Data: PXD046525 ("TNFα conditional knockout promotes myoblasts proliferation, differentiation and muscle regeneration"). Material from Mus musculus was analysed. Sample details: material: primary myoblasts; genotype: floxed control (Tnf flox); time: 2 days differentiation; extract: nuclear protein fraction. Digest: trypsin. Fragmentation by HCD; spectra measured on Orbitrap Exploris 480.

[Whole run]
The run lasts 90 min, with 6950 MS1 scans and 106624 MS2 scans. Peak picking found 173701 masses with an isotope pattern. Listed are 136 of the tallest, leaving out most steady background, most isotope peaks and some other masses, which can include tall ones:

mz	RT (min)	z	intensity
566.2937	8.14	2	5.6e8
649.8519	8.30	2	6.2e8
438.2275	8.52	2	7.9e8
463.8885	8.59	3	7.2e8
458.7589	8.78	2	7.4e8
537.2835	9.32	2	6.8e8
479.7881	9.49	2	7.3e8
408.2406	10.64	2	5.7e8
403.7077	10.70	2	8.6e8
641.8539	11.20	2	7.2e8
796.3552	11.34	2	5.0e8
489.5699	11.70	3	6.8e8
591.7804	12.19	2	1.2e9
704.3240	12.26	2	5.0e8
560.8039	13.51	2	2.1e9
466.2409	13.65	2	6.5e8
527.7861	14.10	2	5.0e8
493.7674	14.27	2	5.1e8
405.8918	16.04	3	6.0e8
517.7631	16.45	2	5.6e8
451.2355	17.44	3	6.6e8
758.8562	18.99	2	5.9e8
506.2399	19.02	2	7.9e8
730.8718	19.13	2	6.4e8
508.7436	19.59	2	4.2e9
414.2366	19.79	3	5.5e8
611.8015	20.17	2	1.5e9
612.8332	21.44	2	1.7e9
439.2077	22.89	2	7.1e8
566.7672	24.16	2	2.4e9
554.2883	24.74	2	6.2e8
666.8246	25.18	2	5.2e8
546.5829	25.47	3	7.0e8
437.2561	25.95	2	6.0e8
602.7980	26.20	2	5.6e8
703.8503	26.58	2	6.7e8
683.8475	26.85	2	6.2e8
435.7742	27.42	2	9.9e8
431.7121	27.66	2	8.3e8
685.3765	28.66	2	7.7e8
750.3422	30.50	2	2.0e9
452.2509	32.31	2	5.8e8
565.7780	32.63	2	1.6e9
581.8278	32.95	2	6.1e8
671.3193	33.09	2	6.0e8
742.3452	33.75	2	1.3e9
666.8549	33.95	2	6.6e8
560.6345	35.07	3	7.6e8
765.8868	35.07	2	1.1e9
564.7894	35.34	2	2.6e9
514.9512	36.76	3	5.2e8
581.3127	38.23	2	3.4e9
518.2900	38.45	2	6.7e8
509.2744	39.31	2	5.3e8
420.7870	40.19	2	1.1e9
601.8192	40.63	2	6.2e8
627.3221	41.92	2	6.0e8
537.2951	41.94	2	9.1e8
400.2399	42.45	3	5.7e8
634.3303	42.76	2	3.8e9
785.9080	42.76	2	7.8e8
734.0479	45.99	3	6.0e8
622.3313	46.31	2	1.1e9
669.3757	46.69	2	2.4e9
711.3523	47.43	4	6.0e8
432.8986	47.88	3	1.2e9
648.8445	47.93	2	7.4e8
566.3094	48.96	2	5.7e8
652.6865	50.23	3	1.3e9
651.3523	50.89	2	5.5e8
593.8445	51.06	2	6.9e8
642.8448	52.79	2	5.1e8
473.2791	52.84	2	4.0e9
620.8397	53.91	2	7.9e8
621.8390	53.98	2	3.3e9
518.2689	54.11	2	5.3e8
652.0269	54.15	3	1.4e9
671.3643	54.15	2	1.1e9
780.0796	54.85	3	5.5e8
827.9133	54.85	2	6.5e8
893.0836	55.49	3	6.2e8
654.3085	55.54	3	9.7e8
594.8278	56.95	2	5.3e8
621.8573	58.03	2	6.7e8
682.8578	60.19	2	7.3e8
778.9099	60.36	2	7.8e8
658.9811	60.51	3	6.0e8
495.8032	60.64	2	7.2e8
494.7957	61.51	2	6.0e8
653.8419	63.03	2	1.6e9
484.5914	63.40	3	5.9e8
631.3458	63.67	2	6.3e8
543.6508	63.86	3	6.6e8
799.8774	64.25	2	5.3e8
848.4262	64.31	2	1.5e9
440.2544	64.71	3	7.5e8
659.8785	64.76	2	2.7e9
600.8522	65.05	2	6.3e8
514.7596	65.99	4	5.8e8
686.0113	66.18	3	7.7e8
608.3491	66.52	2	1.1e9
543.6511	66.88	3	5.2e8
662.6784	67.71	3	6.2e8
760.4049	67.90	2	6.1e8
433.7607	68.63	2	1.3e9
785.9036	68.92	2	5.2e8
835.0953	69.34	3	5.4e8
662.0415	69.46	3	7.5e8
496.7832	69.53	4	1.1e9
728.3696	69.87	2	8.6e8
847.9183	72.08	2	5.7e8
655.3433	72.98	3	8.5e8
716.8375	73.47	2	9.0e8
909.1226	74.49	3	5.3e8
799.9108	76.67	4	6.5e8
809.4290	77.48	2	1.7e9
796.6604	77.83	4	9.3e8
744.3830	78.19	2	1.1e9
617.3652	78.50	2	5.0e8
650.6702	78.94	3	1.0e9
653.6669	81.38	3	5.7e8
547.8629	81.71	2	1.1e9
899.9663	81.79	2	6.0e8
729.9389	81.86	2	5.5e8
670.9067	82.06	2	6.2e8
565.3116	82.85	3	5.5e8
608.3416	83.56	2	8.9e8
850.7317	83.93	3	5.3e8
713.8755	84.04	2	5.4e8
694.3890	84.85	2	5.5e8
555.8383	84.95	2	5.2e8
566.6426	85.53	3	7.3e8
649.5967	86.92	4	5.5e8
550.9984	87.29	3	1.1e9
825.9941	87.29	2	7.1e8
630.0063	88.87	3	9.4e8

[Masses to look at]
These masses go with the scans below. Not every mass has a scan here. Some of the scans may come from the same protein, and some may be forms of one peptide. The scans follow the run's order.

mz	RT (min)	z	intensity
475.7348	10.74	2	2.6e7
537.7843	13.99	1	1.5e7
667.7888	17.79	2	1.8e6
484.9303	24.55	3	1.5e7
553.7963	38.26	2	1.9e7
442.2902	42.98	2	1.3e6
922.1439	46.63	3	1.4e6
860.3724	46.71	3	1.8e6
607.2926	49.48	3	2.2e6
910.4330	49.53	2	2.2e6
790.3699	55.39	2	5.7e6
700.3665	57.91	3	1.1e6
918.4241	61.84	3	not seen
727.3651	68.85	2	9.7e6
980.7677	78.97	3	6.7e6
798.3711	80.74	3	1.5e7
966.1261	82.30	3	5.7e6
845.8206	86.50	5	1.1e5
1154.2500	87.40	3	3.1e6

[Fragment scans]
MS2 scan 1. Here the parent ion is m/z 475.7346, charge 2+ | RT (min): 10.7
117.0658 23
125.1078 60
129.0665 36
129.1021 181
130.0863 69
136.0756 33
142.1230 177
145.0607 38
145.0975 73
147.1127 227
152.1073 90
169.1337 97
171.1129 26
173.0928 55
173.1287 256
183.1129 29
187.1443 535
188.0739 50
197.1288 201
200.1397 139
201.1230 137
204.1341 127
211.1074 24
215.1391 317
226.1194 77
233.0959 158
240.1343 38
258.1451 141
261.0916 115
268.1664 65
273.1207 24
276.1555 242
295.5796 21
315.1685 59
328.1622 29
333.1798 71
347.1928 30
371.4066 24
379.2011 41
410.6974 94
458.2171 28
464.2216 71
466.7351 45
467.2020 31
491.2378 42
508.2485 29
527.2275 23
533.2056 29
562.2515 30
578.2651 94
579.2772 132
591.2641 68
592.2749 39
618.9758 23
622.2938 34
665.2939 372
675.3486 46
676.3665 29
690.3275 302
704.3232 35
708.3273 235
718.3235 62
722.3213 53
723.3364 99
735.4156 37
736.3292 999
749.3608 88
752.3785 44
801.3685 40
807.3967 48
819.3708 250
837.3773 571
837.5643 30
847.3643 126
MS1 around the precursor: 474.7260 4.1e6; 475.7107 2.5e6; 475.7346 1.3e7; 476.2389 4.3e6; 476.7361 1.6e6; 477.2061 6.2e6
Candidate: LTASNMEGK
Match probability: 0.99
Protein: Fibronectin type III domain-containing protein 3B (Fndc3b, Q6NWW9)
Marked peaks: {"736.3292": "y(7)+", "837.3773": "y(8)+", "187.1443": "a(2)+", "665.2939": "y(6)+", "215.1391": "b(2)+", "819.3708": "y(8)-H2O+", "147.1127": "y(1)+", "197.1288": "b(2)-H2O+", "129.1021": "y(1)-H2O+", "233.0959": "int ME-CO", "204.1341": "y(2)+", "261.0916": "int ME", "578.2651": "y(5)+", "145.0975": "int TA-CO", "464.2216": "y(4)+", "333.1798": "y(3)+", "130.0863": "y(1)-NH3+", "268.1664": "b(3)-H2O+", "718.3235": "y(7)-H2O+", "315.1685": "y(3)-H2O+", "173.0928": "int TA", "273.1207": "int ASN"}

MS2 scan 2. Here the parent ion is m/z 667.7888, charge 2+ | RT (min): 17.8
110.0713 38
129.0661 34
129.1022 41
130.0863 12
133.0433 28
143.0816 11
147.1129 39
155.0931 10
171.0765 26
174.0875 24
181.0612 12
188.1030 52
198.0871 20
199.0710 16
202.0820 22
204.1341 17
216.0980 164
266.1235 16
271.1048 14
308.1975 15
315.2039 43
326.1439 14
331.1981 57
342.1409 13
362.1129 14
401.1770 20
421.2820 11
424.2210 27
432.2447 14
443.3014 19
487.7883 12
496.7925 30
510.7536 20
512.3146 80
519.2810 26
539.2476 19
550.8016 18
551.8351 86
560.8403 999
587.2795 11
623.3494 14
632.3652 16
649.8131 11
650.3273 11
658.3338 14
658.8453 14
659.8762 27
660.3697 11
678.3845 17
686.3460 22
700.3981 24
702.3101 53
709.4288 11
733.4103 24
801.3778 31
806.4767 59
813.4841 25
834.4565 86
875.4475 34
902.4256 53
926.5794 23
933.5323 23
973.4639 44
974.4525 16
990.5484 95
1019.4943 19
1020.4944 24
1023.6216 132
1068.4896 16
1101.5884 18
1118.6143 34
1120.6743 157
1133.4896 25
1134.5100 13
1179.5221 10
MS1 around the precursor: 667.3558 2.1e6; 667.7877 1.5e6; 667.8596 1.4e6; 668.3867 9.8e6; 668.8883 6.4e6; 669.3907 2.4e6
Candidate: NSC(cam)ATVYN(deam)GYGK
Match probability: 0.90
Protein: Fibronectin type III domain-containing protein 3B (Fndc3b, Q6NWW9)
Marked peaks: {"702.3101": "y(6)+", "902.4256": "y(8)+", "973.4639": "y(9)+", "129.1022": "y(1)-H2O+", "147.1129": "y(1)+", "801.3778": "y(7)+", "133.0433": "immonium C(cam)", "424.2210": "y(4)+", "1133.4896": "y(10)+", "174.0875": "a(2)+", "202.0820": "b(2)+", "539.2476": "y(5)+", "204.1341": "y(2)+", "362.1129": "b(3)+", "130.0863": "y(1)-NH3+"}

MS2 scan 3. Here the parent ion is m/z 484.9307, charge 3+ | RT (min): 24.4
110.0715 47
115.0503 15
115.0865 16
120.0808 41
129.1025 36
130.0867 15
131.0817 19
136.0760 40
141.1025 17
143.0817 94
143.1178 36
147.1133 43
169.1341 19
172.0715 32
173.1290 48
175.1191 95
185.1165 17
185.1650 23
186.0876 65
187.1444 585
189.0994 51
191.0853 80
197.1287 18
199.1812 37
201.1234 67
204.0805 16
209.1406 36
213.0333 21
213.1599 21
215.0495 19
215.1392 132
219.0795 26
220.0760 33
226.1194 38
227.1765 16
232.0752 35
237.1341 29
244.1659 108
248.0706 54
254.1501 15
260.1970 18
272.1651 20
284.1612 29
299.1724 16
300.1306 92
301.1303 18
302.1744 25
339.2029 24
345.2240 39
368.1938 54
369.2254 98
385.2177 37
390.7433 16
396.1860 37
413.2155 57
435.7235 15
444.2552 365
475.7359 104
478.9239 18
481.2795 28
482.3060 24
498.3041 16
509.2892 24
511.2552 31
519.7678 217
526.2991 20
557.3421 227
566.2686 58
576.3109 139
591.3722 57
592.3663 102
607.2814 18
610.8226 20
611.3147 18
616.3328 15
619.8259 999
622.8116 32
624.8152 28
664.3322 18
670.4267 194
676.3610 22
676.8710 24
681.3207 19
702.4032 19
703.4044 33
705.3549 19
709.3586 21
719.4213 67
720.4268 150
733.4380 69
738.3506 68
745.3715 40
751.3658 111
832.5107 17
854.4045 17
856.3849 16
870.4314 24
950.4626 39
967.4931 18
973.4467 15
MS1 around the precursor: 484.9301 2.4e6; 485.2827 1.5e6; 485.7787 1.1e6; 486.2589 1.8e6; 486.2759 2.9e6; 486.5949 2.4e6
Candidate: TLSLAPGQC(cam)RPPR
Match probability: 0.99
Protein: Fibronectin type III domain-containing protein 3B (Fndc3b, Q6NWW9)
Marked peaks: {"619.8259": "y(11)++", "187.1444": "a(2)+", "519.7678": "y(9)++", "576.3109": "y(10)++", "215.1392": "b(2)+", "475.7359": "y(8)-NH3++", "369.2254": "y(3)+", "175.1191": "y(1)+", "201.1234": "int LS", "186.0876": "int GQ", "173.1290": "int LS-CO", "950.4626": "y(8)-NH3+", "226.1194": "int APG", "511.2552": "y(9)-NH3++", "284.1612": "b(3)-H2O+", "302.1744": "b(3)+", "339.2029": "int LAPG", "870.4314": "y(7)+", "610.8226": "y(11)-H2O++", "478.9239": "precursor-H2O+++", "197.1287": "b(2)-H2O+", "611.3147": "y(11)-NH3++", "967.4931": "y(8)+", "185.1165": "y(3)++", "435.7235": "y(7)++"}

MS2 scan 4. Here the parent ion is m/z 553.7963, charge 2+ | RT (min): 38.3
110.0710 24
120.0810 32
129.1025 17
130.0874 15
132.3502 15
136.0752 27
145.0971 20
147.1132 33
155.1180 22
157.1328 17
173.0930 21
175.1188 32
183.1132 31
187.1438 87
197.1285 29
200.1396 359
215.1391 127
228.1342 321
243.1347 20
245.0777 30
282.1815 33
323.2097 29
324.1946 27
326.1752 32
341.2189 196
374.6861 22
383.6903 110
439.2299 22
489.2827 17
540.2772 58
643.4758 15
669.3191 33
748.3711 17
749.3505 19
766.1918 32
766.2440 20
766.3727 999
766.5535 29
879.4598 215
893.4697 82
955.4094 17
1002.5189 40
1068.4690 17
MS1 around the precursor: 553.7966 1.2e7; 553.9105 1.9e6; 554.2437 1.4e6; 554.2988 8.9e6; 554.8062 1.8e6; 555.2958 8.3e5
Candidate: NLLPETTYR
Match probability: 0.99
Protein: Fibronectin type III domain-containing protein 3B (Fndc3b, Q6NWW9)
Marked peaks: {"766.3727": "y(6)+", "200.1396": "a(2)+", "228.1342": "b(2)+", "879.4598": "y(7)+", "341.2189": "b(3)+", "383.6903": "y(6)++", "540.2772": "y(4)+", "669.3191": "y(5)+", "175.1188": "y(1)+", "323.2097": "b(3)-H2O+", "324.1946": "b(3)-NH3+", "136.0752": "immonium Y", "374.6861": "y(6)-H2O++", "439.2299": "y(3)+", "749.3505": "y(6)-NH3+"}

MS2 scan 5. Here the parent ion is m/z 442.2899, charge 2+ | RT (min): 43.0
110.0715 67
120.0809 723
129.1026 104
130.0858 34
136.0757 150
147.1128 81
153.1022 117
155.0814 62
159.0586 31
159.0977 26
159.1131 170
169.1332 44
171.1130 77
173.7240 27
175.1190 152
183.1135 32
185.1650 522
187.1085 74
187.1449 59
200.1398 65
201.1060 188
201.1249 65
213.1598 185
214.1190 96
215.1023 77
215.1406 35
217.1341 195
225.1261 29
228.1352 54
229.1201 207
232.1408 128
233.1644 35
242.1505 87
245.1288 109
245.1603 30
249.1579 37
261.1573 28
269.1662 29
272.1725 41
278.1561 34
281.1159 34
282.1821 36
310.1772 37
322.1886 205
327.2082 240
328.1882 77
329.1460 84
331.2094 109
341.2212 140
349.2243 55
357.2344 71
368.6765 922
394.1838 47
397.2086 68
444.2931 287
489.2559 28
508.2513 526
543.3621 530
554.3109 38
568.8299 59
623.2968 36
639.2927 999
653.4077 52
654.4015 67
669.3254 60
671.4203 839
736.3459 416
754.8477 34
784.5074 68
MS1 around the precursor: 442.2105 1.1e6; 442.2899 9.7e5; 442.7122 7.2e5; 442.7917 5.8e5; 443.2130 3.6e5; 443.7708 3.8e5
Candidate: VLQVLVGR
Match probability: 0.99
Protein: Fibronectin type III domain-containing protein 3B (Fndc3b, Q6NWW9)
Marked peaks: {"671.4203": "y(6)+", "543.3621": "y(5)+", "185.1650": "a(2)+", "444.2931": "y(4)+", "213.1598": "b(2)+", "175.1190": "y(1)+", "341.2212": "b(3)+", "232.1408": "y(2)+", "331.2094": "y(3)+", "784.5074": "y(7)+"}

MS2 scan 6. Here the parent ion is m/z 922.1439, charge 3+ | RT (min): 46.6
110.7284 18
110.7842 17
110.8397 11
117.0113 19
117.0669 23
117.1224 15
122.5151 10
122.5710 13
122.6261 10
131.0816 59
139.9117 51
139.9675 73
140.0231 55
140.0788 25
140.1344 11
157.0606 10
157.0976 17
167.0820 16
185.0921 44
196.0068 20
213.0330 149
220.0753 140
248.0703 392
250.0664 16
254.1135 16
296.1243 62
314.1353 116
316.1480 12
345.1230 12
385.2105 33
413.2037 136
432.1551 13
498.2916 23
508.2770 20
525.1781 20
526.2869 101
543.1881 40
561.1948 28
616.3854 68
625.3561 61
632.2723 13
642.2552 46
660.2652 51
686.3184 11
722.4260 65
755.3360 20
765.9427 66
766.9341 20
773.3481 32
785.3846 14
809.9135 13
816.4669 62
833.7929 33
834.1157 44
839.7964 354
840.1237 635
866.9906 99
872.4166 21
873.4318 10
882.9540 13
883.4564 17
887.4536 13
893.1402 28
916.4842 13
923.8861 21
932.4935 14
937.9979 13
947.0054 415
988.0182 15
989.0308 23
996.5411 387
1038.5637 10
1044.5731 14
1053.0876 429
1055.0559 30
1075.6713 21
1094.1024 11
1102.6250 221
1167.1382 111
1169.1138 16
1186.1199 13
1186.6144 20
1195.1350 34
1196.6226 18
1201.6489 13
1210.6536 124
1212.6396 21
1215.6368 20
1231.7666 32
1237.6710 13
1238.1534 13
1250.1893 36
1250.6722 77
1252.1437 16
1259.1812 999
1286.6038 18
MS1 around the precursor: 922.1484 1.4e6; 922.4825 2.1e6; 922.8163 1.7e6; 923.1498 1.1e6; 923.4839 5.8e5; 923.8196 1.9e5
Candidate: SC(cam)PSEVLVC(cam)TTSPDRPGPPTRPLIK
Match probability: 0.99
Protein: Fibronectin type III domain-containing protein 3B (Fndc3b, Q6NWW9)
Marked peaks: {"1259.1812": "y(23)++", "1053.0876": "y(19)++", "947.0054": "y(17)++", "248.0703": "b(2)+", "996.5411": "y(18)++", "1102.6250": "y(20)++", "220.0753": "a(2)+", "413.2037": "int PSEV", "1210.6536": "y(22)++", "314.1353": "int PSE", "1167.1382": "y(21)++", "526.2869": "int PSEVL", "866.9906": "y(16)++", "1250.6722": "y(23)-NH3++", "616.3854": "y(11)++", "765.9427": "y(14)++", "722.4260": "y(13)++", "816.4669": "y(15)++", "296.1243": "int PSE-H2O", "625.3561": "int PSEVLV", "660.2652": "b(6)+", "642.2552": "b(6)-H2O+", "185.0921": "int PS", "543.1881": "b(5)-H2O+", "773.3481": "b(7)+", "1231.7666": "y(11)+", "561.1948": "b(5)+", "872.4166": "b(8)+", "1075.6713": "y(10)+", "755.3360": "b(7)-H2O+", "157.0976": "int PS-CO", "167.0820": "int PS-H2O", "988.0182": "y(18)-NH3++", "1044.5731": "y(19)-NH3++", "632.2723": "a(6)+", "937.9979": "y(17)-H2O++", "432.1551": "b(4)+", "1201.6489": "y(22)-H2O++", "316.1480": "int SEV", "345.1230": "b(3)+", "1094.1024": "y(20)-NH3++"}

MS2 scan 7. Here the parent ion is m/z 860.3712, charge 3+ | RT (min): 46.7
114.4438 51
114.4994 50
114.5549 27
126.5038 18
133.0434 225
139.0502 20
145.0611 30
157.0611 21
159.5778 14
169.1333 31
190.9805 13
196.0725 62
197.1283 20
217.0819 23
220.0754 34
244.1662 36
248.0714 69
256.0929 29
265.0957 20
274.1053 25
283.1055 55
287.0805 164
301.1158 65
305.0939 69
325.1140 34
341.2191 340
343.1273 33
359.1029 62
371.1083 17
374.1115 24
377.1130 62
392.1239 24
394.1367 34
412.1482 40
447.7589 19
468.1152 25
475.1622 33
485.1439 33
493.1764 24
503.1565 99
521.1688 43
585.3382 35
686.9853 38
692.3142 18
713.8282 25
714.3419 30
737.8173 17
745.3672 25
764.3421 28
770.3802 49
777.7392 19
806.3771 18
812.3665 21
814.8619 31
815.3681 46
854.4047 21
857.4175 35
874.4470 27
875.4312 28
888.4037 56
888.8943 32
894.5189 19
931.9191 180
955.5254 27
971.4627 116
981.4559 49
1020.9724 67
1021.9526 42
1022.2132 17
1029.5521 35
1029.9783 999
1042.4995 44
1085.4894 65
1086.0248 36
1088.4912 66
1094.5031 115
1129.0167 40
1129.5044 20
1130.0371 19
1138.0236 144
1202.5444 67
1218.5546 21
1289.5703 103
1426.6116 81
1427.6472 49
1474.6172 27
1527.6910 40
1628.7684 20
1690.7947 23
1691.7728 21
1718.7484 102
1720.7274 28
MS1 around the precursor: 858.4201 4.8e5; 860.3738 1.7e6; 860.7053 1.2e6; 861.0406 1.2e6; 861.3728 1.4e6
Candidate: GSC(cam)SEPVSFTTHSC(cam)APEC(cam)PFPPK
Match probability: 0.99
Protein: Fibronectin type III domain-containing protein 3B (Fndc3b, Q6NWW9)
Marked peaks: {"1029.9783": "y(18)++", "341.2191": "y(3)+", "133.0434": "immonium C(cam)", "931.9191": "y(16)++", "287.0805": "b(3)-H2O+", "1138.0236": "y(20)++", "971.4627": "y(8)+", "1094.5031": "y(19)++", "1289.5703": "y(11)+", "503.1565": "b(5)-H2O+", "1426.6116": "y(12)+", "305.0939": "b(3)+", "248.0714": "int SC(cam)", "1020.9724": "y(18)-H2O++", "1202.5444": "y(10)+", "1085.4894": "y(19)-H2O++", "377.1130": "int C(cam)SE", "359.1029": "int C(cam)SE-H2O", "888.4037": "y(15)++", "981.4559": "y(17)++", "815.3681": "y(14)++ iso1", "1042.4995": "y(9)+", "521.1688": "b(5)+", "1527.6910": "y(13)+", "1129.0167": "y(20)-H2O++", "244.1662": "y(2)+", "585.3382": "y(5)+", "220.0754": "int SC(cam)-CO", "169.1333": "int PV-CO", "814.8619": "y(14)++", "145.0611": "b(2)+", "764.3421": "y(13)++", "745.3672": "y(6)+", "713.8282": "y(12)++", "493.1764": "a(5)+", "392.1239": "b(4)+", "374.1115": "b(4)-H2O+", "217.0819": "int SE", "1129.5044": "y(20)-NH3++", "197.1283": "int PV"}

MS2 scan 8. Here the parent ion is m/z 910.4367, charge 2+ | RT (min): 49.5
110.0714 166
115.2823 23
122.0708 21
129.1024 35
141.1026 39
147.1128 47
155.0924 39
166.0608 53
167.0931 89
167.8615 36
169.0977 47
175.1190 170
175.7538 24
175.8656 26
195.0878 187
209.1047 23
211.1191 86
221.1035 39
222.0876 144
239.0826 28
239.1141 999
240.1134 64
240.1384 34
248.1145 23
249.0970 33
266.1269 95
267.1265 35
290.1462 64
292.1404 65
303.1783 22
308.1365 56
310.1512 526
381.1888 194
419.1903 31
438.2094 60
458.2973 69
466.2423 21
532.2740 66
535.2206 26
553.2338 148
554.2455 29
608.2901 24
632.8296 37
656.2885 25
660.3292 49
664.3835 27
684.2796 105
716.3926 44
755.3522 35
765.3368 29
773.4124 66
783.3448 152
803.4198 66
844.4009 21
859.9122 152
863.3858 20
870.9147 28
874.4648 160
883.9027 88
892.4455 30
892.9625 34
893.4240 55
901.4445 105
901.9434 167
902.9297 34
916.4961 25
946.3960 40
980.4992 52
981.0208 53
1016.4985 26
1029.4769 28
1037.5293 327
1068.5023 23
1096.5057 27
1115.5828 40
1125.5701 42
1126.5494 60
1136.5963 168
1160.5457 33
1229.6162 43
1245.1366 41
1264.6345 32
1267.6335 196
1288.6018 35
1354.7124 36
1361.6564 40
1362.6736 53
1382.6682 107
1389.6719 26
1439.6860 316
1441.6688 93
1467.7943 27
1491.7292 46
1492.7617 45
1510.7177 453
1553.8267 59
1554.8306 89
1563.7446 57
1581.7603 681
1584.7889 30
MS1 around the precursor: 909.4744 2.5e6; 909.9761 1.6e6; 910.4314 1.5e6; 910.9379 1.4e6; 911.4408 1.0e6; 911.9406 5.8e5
Candidate: THAAGDMVYTLQLEDR
Match probability: 0.99
Protein: Fibronectin type III domain-containing protein 3B (Fndc3b, Q6NWW9)
Marked peaks: {"239.1141": "b(2)+", "1581.7603": "y(14)+", "310.1512": "b(3)+", "1510.7177": "y(13)+", "1037.5293": "y(8)+", "1439.6860": "y(12)+", "1267.6335": "y(10)+", "381.1888": "b(4)+", "175.1190": "y(1)+", "1136.5963": "y(9)+", "110.0714": "immonium H", "874.4648": "y(7)+", "859.9122": "y(15)++", "783.3448": "b(8)+", "553.2338": "b(6)+", "1382.6682": "y(11)+", "684.2796": "b(7)+", "211.1191": "a(2)+", "773.4124": "y(6)+", "532.2740": "y(4)+", "292.1404": "b(3)-H2O+", "290.1462": "y(2)+", "438.2094": "b(5)+", "1563.7446": "y(14)-H2O+", "660.3292": "y(5)+", "221.1035": "b(2)-H2O+", "1288.6018": "b(12)+", "755.3522": "a(8)+", "1160.5457": "b(11)+", "419.1903": "y(3)+", "765.3368": "b(8)-H2O+", "535.2206": "b(6)-H2O+", "209.1047": "int HA"}

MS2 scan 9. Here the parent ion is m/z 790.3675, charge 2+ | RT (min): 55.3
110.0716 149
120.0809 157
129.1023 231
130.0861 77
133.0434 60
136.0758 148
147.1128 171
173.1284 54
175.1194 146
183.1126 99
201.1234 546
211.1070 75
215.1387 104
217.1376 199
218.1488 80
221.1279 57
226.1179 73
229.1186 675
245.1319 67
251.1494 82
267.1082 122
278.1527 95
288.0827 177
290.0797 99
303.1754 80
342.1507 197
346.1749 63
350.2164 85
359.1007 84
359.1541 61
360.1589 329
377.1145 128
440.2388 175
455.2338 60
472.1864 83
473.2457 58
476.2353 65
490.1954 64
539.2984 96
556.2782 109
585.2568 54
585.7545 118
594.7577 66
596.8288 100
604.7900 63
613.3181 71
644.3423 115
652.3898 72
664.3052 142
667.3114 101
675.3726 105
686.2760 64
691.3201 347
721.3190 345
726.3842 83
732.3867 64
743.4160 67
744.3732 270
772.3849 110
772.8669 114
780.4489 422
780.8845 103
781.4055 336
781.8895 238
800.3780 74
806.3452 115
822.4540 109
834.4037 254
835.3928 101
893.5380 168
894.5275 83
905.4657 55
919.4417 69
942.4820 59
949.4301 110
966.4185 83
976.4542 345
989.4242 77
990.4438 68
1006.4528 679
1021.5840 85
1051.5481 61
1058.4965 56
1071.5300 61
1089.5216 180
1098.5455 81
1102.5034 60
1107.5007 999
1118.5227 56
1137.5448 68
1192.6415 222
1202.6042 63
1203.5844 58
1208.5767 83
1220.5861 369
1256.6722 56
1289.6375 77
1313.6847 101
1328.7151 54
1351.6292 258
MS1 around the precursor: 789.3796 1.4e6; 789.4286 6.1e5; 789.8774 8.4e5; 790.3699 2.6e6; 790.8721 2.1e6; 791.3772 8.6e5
Candidate: EVMLTGDLGGMEEAK
Match probability: 0.90
Protein: Fibronectin type III domain-containing protein 3B (Fndc3b, Q6NWW9)
Marked peaks: {"1107.5007": "y(11)+", "1006.4528": "y(10)+", "229.1186": "b(2)+", "201.1234": "a(2)+", "1220.5861": "y(12)+", "721.3190": "y(7)+", "360.1589": "b(3)+", "1351.6292": "y(13)+", "834.4037": "y(8)+", "129.1023": "y(1)-H2O+", "342.1507": "b(3)-H2O+", "147.1128": "y(1)+", "949.4301": "y(9)+", "556.2782": "b(5)-H2O+", "667.3114": "y(13)-H2O++", "218.1488": "y(2)+", "130.0861": "y(1)-NH3+", "989.4242": "y(10)-NH3+", "211.1070": "b(2)-H2O+", "476.2353": "y(4)+", "455.2338": "b(4)-H2O+", "473.2457": "b(4)+"}

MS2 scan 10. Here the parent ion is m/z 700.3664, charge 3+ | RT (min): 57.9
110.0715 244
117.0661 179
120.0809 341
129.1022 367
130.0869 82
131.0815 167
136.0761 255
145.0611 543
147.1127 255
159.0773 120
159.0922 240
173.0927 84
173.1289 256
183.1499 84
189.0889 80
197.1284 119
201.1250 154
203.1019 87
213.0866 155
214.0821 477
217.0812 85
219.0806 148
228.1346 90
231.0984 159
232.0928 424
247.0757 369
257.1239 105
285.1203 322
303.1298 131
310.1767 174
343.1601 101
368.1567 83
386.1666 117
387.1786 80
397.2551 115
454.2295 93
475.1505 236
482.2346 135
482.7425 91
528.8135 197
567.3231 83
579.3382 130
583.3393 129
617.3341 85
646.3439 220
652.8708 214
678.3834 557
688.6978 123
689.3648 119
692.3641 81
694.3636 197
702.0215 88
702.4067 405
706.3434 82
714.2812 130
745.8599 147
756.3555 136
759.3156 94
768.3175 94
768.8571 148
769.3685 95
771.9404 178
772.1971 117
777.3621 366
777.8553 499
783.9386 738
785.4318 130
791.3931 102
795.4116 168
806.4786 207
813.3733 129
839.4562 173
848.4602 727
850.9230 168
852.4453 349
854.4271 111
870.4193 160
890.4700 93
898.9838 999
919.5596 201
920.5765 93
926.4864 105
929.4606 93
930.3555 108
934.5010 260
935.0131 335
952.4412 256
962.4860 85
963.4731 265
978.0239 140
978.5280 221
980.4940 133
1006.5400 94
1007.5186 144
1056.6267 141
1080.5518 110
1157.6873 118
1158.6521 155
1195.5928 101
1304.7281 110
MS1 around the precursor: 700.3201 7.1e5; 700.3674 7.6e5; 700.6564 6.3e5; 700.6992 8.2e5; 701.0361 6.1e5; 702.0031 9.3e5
Candidate: SGSATEYVFTHLKPGTLYK
Match probability: 0.99
Protein: Fibronectin type III domain-containing protein 3B (Fndc3b, Q6NWW9)
Marked peaks: {"898.9838": "y(15)++", "783.9386": "y(13)++", "848.4602": "y(14)++", "678.3834": "y(6)+", "145.0611": "b(2)+", "214.0821": "b(3)-H2O+", "232.0928": "b(3)+", "702.4067": "y(12)++", "129.1022": "y(1)-H2O+", "120.0809": "immonium F", "285.1203": "b(4)-H2O+", "934.5010": "y(16)++", "147.1127": "y(1)+", "136.0761": "immonium Y", "110.0715": "immonium H", "978.5280": "y(17)++ iso1", "652.8708": "y(11)++", "806.4786": "y(7)+", "919.5596": "y(8)+", "528.8135": "y(9)++", "694.3636": "precursor-H2O+++", "117.0661": "a(2)+", "310.1767": "y(2)+", "839.4562": "y(14)-H2O++", "131.0815": "int SA-CO", "231.0984": "int TE", "213.0866": "int TE-H2O", "1056.6267": "y(9)+", "978.0239": "y(17)++", "303.1298": "b(4)+", "579.3382": "y(10)++", "159.0773": "int SA", "386.1666": "b(5)-H2O+", "1304.7281": "y(11)+", "1006.5400": "y(18)++", "890.4700": "y(15)-NH3++", "203.1019": "int TE-CO", "173.0927": "int AT", "130.0869": "y(1)-NH3+"}

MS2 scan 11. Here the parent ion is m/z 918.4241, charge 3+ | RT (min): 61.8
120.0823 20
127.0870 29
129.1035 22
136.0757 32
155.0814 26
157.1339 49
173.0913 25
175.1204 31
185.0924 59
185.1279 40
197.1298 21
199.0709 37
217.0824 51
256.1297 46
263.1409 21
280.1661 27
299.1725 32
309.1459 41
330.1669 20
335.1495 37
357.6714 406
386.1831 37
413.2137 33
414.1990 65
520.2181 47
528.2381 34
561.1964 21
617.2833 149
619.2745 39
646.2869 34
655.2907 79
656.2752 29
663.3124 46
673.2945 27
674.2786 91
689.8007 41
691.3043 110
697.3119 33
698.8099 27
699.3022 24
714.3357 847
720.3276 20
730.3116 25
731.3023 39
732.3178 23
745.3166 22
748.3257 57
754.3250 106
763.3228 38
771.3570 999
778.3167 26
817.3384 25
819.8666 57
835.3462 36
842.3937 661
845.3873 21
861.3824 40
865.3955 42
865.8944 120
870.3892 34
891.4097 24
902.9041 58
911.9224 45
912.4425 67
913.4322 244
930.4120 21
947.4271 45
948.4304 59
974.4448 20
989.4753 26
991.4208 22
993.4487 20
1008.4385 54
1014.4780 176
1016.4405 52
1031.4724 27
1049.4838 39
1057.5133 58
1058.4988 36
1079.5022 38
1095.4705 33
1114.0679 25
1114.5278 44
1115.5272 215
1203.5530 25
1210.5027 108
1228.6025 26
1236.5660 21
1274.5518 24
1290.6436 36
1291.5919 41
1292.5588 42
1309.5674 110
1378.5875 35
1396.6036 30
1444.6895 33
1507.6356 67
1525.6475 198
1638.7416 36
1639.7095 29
Candidate: ALNDGGYGPYSDVSEITTAAGPPGQC(cam)R
Match probability: 0.99
Protein: Fibronectin type III domain-containing protein 3B (Fndc3b, Q6NWW9)
Marked peaks: {"771.3570": "y(7)+", "714.3357": "y(6)+", "842.3937": "y(8)+", "357.6714": "y(6)++", "913.4322": "y(9)+", "1115.5272": "y(11)+", "1525.6475": "b(15)+", "1014.4780": "y(10)+", "617.2833": "y(5)+", "691.3043": "b(7)+", "1309.5674": "b(13)+", "1210.5027": "b(12)+", "754.3250": "y(7)-NH3+", "674.2786": "b(7)-NH3+", "1507.6356": "b(15)-H2O+", "414.1990": "b(4)+", "748.3257": "b(8)+", "1008.4385": "b(10)+", "217.0824": "int SE", "157.1339": "a(2)+", "663.3124": "a(7)+", "309.1459": "y(5)++", "185.1279": "b(2)+", "731.3023": "b(8)-NH3+", "199.0709": "int SE-H2O", "386.1831": "y(7)++", "335.1495": "y(2)+", "1638.7416": "b(16)+", "1378.5875": "b(14)-H2O+", "528.2381": "b(6)+", "697.3119": "y(6)-NH3+", "1095.4705": "b(11)+", "1444.6895": "y(14)+", "136.0757": "immonium Y", "299.1725": "b(3)+", "175.1204": "y(1)+", "1396.6036": "b(14)+", "127.0870": "int GP-CO", "673.2945": "b(7)-H2O+", "155.0814": "int GP", "1228.6025": "y(12)+", "730.3116": "b(8)-H2O+", "173.0913": "int TA", "991.4208": "b(10)-NH3+", "845.3873": "b(9)+", "720.3276": "a(8)+", "330.1669": "int SEI"}

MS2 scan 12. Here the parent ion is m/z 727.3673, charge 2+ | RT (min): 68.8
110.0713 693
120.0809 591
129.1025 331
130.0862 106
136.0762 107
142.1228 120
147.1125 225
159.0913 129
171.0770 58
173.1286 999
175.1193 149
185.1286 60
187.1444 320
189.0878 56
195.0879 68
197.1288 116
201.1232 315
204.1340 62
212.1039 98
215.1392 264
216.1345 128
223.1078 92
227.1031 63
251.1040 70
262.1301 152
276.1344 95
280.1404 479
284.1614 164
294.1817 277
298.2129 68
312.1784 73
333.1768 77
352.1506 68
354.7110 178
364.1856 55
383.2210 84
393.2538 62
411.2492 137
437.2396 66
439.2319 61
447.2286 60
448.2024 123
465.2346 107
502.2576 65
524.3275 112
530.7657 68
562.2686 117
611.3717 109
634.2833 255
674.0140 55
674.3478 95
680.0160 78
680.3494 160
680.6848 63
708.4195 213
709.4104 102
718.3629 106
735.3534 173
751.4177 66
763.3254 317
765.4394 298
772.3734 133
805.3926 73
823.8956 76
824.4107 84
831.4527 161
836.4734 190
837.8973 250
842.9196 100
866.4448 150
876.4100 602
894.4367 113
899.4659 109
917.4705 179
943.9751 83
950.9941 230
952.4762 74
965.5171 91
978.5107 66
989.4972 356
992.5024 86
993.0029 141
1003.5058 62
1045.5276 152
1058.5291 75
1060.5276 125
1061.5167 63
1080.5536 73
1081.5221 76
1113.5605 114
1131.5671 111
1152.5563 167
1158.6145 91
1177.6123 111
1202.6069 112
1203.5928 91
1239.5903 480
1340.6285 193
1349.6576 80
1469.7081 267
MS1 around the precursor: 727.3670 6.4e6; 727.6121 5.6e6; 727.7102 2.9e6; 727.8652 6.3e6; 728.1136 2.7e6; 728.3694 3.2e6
Candidate: ITSYLLEWDEGK
Match probability: 0.99
Protein: Fibronectin type III domain-containing protein 3B (Fndc3b, Q6NWW9)
Marked peaks: {"876.4100": "y(7)+", "1239.5903": "y(10)+", "989.4972": "y(8)+", "129.1025": "y(1)-H2O+", "187.1444": "a(2)+", "763.3254": "y(6)+", "215.1392": "b(2)+", "634.2833": "y(5)+", "147.1125": "y(1)+", "1340.6285": "y(11)+", "1152.5563": "y(9)+", "284.1614": "b(3)-H2O+", "159.0913": "immonium W", "448.2024": "y(4)+", "197.1288": "b(2)-H2O+", "465.2346": "b(4)+", "136.0762": "immonium Y", "718.3629": "precursor-H2O++", "130.0862": "y(1)-NH3+", "333.1768": "y(3)+", "352.1506": "int TSY", "437.2396": "a(4)+", "204.1340": "y(2)+", "447.2286": "b(4)-H2O+", "364.1856": "int SYL"}

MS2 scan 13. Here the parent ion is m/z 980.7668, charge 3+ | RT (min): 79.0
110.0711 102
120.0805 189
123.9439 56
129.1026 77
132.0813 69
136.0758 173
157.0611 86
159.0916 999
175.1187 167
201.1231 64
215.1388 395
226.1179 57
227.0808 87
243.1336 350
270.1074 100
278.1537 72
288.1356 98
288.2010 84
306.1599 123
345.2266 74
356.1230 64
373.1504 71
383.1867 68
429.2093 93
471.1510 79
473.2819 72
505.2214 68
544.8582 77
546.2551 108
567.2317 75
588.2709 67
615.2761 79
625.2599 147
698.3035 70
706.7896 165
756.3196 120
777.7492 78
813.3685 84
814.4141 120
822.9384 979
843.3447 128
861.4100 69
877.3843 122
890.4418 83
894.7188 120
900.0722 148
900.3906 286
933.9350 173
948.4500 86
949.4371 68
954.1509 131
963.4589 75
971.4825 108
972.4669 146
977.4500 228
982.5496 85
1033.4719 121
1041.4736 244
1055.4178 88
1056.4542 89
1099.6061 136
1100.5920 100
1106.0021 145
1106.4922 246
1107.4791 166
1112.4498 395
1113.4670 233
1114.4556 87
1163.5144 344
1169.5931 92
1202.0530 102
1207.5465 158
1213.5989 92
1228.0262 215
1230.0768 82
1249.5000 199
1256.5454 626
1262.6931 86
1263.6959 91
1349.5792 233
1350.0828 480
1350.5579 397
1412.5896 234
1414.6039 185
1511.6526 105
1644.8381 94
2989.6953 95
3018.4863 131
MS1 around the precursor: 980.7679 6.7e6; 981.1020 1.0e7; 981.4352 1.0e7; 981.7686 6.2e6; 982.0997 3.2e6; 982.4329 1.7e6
Candidate: LEWGEDEQSLELVYHGPDTC(cam)FEMR
Match probability: 0.99
Protein: Fibronectin type III domain-containing protein 3B (Fndc3b, Q6NWW9)
Marked peaks: {"159.0916": "immonium W", "1256.5454": "y(21)++", "1350.0828": "y(22)++ iso1", "1112.4498": "y(9)+", "215.1388": "a(2)+", "243.1336": "b(2)+", "1163.5144": "y(19)++", "1041.4736": "y(17)++", "1412.5896": "y(11)+", "1349.5792": "y(22)++", "977.4500": "y(16)++", "1228.0262": "y(20)++", "1249.5000": "y(10)+", "120.0805": "immonium F", "933.9350": "y(15)++", "136.0758": "immonium Y", "175.1187": "y(1)+", "706.7896": "y(11)++", "625.2599": "y(10)++", "1106.0021": "y(18)++", "843.3447": "y(6)+", "306.1599": "y(2)+", "877.3843": "y(14)++", "756.3196": "y(12)++", "1511.6526": "y(12)+", "110.0711": "immonium H", "270.1074": "int GPD", "429.2093": "b(3)+", "1055.4178": "y(8)+", "615.2761": "b(5)+", "373.1504": "int EWG", "201.1231": "int SL"}

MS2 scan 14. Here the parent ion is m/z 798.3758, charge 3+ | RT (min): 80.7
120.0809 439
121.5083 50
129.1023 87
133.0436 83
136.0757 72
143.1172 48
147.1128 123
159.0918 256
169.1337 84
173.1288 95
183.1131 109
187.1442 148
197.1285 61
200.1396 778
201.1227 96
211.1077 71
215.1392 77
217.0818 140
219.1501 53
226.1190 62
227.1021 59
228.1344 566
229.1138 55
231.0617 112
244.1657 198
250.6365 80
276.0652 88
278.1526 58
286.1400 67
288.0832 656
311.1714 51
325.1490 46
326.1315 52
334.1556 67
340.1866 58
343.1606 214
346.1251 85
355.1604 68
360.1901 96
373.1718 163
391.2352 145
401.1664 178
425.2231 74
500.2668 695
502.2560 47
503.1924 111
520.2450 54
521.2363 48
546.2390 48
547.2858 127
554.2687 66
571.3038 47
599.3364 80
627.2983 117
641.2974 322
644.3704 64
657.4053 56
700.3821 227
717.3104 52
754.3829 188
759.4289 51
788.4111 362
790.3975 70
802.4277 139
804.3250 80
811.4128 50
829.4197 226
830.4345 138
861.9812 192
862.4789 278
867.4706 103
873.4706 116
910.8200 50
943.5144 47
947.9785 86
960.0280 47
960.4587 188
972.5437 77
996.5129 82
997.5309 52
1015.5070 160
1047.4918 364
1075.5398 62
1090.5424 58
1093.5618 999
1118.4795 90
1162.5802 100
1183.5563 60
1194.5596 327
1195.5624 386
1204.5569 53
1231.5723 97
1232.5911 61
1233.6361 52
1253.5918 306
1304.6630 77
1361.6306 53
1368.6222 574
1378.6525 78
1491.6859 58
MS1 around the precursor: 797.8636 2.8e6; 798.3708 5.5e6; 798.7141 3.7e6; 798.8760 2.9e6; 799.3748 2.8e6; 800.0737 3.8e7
Candidate: VTQLEGNSC(cam)EIFWETVPPMR
Match probability: 0.90
Protein: Fibronectin type III domain-containing protein 3B (Fndc3b, Q6NWW9)
Marked peaks: {"500.2668": "y(4)+", "120.0809": "immonium F", "159.0918": "immonium W", "700.3821": "y(6)+", "829.4197": "b(8)+", "1015.5070": "y(8)+", "183.1131": "b(2)-H2O+", "1162.5802": "y(9)+", "1231.5723": "b(11)+", "201.1227": "b(2)+", "173.1288": "a(2)+", "1118.4795": "b(10)+", "133.0436": "immonium C(cam)", "250.6365": "y(4)++", "599.3364": "y(5)+", "1378.6525": "b(12)+", "425.2231": "int VPPM", "1361.6306": "b(12)-NH3+", "311.1714": "b(3)-H2O+", "811.4128": "y(7)-H2O+", "571.3038": "b(5)+"}

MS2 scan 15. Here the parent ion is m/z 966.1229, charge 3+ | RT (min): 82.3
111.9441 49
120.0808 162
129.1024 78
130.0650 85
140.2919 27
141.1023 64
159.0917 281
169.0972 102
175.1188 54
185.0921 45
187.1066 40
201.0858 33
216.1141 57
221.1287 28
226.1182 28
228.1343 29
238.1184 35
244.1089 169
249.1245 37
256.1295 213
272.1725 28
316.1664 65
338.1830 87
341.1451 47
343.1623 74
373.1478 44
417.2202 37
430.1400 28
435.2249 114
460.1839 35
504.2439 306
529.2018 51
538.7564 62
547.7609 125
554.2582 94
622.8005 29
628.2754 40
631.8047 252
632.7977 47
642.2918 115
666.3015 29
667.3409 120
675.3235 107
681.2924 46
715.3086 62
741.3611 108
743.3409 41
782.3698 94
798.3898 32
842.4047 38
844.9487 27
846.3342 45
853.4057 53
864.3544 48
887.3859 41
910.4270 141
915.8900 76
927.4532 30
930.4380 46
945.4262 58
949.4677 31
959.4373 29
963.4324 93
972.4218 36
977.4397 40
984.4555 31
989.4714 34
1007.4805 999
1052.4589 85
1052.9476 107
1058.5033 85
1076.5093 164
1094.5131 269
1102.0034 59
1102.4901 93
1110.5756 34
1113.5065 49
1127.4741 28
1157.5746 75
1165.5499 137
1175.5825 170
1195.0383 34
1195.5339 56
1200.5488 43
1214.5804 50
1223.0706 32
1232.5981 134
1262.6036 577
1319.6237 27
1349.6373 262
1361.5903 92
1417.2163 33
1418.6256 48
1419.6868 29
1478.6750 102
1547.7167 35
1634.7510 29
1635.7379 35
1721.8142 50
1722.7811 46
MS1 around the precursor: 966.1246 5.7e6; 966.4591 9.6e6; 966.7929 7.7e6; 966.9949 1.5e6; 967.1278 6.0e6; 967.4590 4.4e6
Candidate: VSFTPDGC(cam)VLVGWESPASPGADISEYR
Match probability: 0.99
Protein: Fibronectin type III domain-containing protein 3B (Fndc3b, Q6NWW9)
Marked peaks: {"1007.4805": "y(9)+", "1262.6036": "y(12)+", "504.2439": "y(9)++", "159.0917": "immonium W", "1094.5131": "y(10)+", "1349.6373": "y(13)+", "631.8047": "y(12)++", "256.1295": "int SPA", "1175.5825": "b(11)+", "244.1089": "int GW", "1076.5093": "b(10)+", "120.0808": "immonium F", "910.4270": "y(8)+", "1165.5499": "y(11)+", "1232.5981": "b(12)+", "547.7609": "y(10)++", "667.3409": "y(5)+", "642.2918": "int PDGC(cam)VL", "435.2249": "b(4)+", "675.3235": "y(13)++", "1478.6750": "y(14)+", "169.0972": "b(2)-H2O+", "782.3698": "y(6)+", "554.2582": "y(4)+", "963.4324": "b(9)+", "338.1830": "y(2)+", "1058.5033": "b(10)-H2O+", "1157.5746": "b(11)-H2O+", "343.1623": "int SPAS", "316.1664": "b(3)-H2O+", "538.7564": "y(10)-H2O++", "216.1141": "int GW-CO", "175.1188": "y(1)+", "853.4057": "y(7)+", "1214.5804": "b(12)-H2O+", "864.3544": "b(8)+", "341.1451": "int PGAD", "185.0921": "int SP", "187.1066": "b(2)+", "249.1245": "int FT", "238.1184": "int SPA-H2O", "1547.7167": "b(14)+", "460.1839": "int GWES", "989.4714": "y(9)-H2O+", "622.8005": "y(12)-H2O++", "1634.7510": "b(15)+", "430.1400": "int PDGC(cam)", "226.1182": "int PGA", "221.1287": "int FT-CO"}

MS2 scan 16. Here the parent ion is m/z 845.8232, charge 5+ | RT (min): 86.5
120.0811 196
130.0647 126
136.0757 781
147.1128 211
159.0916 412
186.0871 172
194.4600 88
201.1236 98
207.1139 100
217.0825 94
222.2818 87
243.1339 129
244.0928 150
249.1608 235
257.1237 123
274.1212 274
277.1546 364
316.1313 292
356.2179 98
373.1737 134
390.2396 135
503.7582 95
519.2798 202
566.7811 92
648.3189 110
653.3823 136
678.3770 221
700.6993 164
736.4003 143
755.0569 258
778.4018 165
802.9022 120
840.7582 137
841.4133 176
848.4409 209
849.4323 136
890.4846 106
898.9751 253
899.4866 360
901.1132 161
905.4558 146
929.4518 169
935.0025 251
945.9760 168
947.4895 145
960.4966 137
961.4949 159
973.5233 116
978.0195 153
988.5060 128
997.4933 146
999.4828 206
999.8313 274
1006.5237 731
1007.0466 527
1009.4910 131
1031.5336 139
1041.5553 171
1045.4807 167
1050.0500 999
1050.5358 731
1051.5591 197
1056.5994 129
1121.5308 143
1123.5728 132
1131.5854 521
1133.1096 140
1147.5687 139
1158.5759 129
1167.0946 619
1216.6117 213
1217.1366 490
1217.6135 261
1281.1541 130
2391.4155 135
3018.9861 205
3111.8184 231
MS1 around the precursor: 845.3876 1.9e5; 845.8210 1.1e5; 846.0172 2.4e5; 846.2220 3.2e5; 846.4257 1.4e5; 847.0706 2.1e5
Relative to scan 10, this peptide measures about 2126.00 Da heavier. The peaks in common include scan 10's y(1)+, y(6)+, y(15)++ and y(17)++.
Candidate: YLLEITDGTSEAGQWEVAYSGSATEYVFTHLKPGTLYK
Match probability: 0.90
Protein: a variant or close relative of Fibronectin type III domain-containing protein 3B (Fndc3b, Q6NWW9)
Marked peaks: {"1050.0500": "y(19)++", "136.0757": "immonium Y", "1006.5237": "b(9)+", "1167.0946": "y(21)++", "1131.5854": "y(20)++", "159.0916": "immonium W", "277.1546": "b(2)+", "316.1313": "int WE", "898.9751": "y(15)++", "249.1608": "a(2)+", "678.3770": "y(6)+", "1216.6117": "y(22)++", "147.1128": "y(1)+", "848.4409": "b(7)+", "519.2798": "b(4)+", "120.0811": "immonium F", "186.0871": "int GQ", "778.4018": "y(21)+++", "978.0195": "y(17)++", "905.4558": "b(8)+", "390.2396": "b(3)+", "1281.1541": "y(23)++", "1056.5994": "y(9)+", "243.1339": "int LE", "1158.5759": "y(21)-NH3++", "988.5060": "b(9)-H2O+", "257.1237": "int AGQ", "890.4846": "y(15)-NH3++", "356.2179": "int LLE", "217.0825": "int TD"}

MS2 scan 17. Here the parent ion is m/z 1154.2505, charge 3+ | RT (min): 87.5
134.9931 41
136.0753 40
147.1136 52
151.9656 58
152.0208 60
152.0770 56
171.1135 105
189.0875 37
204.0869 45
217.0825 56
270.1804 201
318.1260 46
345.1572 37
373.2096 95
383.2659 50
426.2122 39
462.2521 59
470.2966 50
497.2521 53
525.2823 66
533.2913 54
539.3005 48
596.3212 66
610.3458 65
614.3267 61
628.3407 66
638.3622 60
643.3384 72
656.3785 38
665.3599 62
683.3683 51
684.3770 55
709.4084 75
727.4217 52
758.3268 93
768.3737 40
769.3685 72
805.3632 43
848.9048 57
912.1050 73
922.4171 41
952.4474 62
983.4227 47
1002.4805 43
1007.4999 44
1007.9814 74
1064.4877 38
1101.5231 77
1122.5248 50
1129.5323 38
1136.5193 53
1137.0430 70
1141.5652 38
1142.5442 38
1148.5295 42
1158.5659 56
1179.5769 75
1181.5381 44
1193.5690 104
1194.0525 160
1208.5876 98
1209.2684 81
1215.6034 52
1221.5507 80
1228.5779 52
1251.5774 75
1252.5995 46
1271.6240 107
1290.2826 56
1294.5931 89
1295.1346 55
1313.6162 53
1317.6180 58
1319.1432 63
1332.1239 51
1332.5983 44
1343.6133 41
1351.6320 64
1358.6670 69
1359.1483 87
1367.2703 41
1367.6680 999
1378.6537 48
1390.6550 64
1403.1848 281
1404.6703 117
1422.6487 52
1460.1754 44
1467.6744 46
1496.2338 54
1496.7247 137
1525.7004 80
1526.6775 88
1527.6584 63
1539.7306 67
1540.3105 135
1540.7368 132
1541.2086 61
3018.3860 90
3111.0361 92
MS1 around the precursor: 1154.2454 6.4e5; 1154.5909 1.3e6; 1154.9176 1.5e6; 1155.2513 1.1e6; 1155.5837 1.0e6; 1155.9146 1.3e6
Candidate: AVVLSWAPPVGLSC(cam)GPHGGLSFPYSYEVALSDK
Match probability: 0.90
Protein: Fibronectin type III domain-containing protein 3B (Fndc3b, Q6NWW9)
Marked peaks: {"1367.6680": "y(26)++", "1403.1848": "y(27)++", "270.1804": "b(3)+", "1496.7247": "y(28)++ iso1", "1271.6240": "y(11)+", "171.1135": "b(2)+", "1359.1483": "y(26)-NH3++", "709.4084": "b(7)-H2O+", "1358.6670": "y(26)-H2O++", "1539.7306": "y(29)++", "1319.1432": "y(25)++", "638.3622": "b(6)-H2O+", "462.2521": "y(4)+", "533.2913": "y(5)+", "1496.2338": "y(28)++", "497.2521": "y(9)-H2O++", "727.4217": "b(7)+", "147.1136": "y(1)+", "383.2659": "b(4)+", "470.2966": "b(5)+", "136.0753": "immonium Y", "656.3785": "b(6)+", "345.1572": "int SWA"}

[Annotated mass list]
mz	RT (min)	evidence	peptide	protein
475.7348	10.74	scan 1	LTASNMEGK	Fndc3b
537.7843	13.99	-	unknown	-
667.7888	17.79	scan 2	NSC(cam)ATVYN(deam)GYGK	Fndc3b
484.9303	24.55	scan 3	TLSLAPGQC(cam)RPPR	Fndc3b
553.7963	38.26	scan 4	NLLPETTYR	Fndc3b
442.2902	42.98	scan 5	VLQVLVGR	Fndc3b
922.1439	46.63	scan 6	SC(cam)PSEVLVC(cam)TTSPDRPGPPTRPLIK	Fndc3b
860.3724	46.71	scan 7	GSC(cam)SEPVSFTTHSC(cam)APEC(cam)PFPPK	Fndc3b
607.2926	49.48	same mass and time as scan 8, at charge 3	THAAGDMVYTLQLEDR	Fndc3b
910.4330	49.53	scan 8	THAAGDMVYTLQLEDR	Fndc3b
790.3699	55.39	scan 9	EVMLTGDLGGMEEAK	Fndc3b
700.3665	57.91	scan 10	SGSATEYVFTHLKPGTLYK	Fndc3b
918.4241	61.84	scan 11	ALNDGGYGPYSDVSEITTAAGPPGQC(cam)R	Fndc3b
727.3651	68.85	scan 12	ITSYLLEWDEGK	Fndc3b
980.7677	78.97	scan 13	LEWGEDEQSLELVYHGPDTC(cam)FEMR	Fndc3b
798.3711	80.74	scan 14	VTQLEGNSC(cam)EIFWETVPPMR	Fndc3b
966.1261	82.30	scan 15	VSFTPDGC(cam)VLVGWESPASPGADISEYR	Fndc3b
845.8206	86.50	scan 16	YLLEITDGTSEAGQWEVAYSGSATEYVFTHLKPGTLYK	a variant or close relative of Fndc3b
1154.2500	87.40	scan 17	AVVLSWAPPVGLSC(cam)GPHGGLSFPYSYEVALSDK	Fndc3b

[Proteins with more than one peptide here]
- Scans 1, 2, 3, 4, 5, 6, 7, 8, 9, 10, 11, 12, 13, 14, 15, 16 and 17: 17 peptides of Fibronectin type III domain-containing protein 3B (Fndc3b, Q6NWW9) or of its close relatives.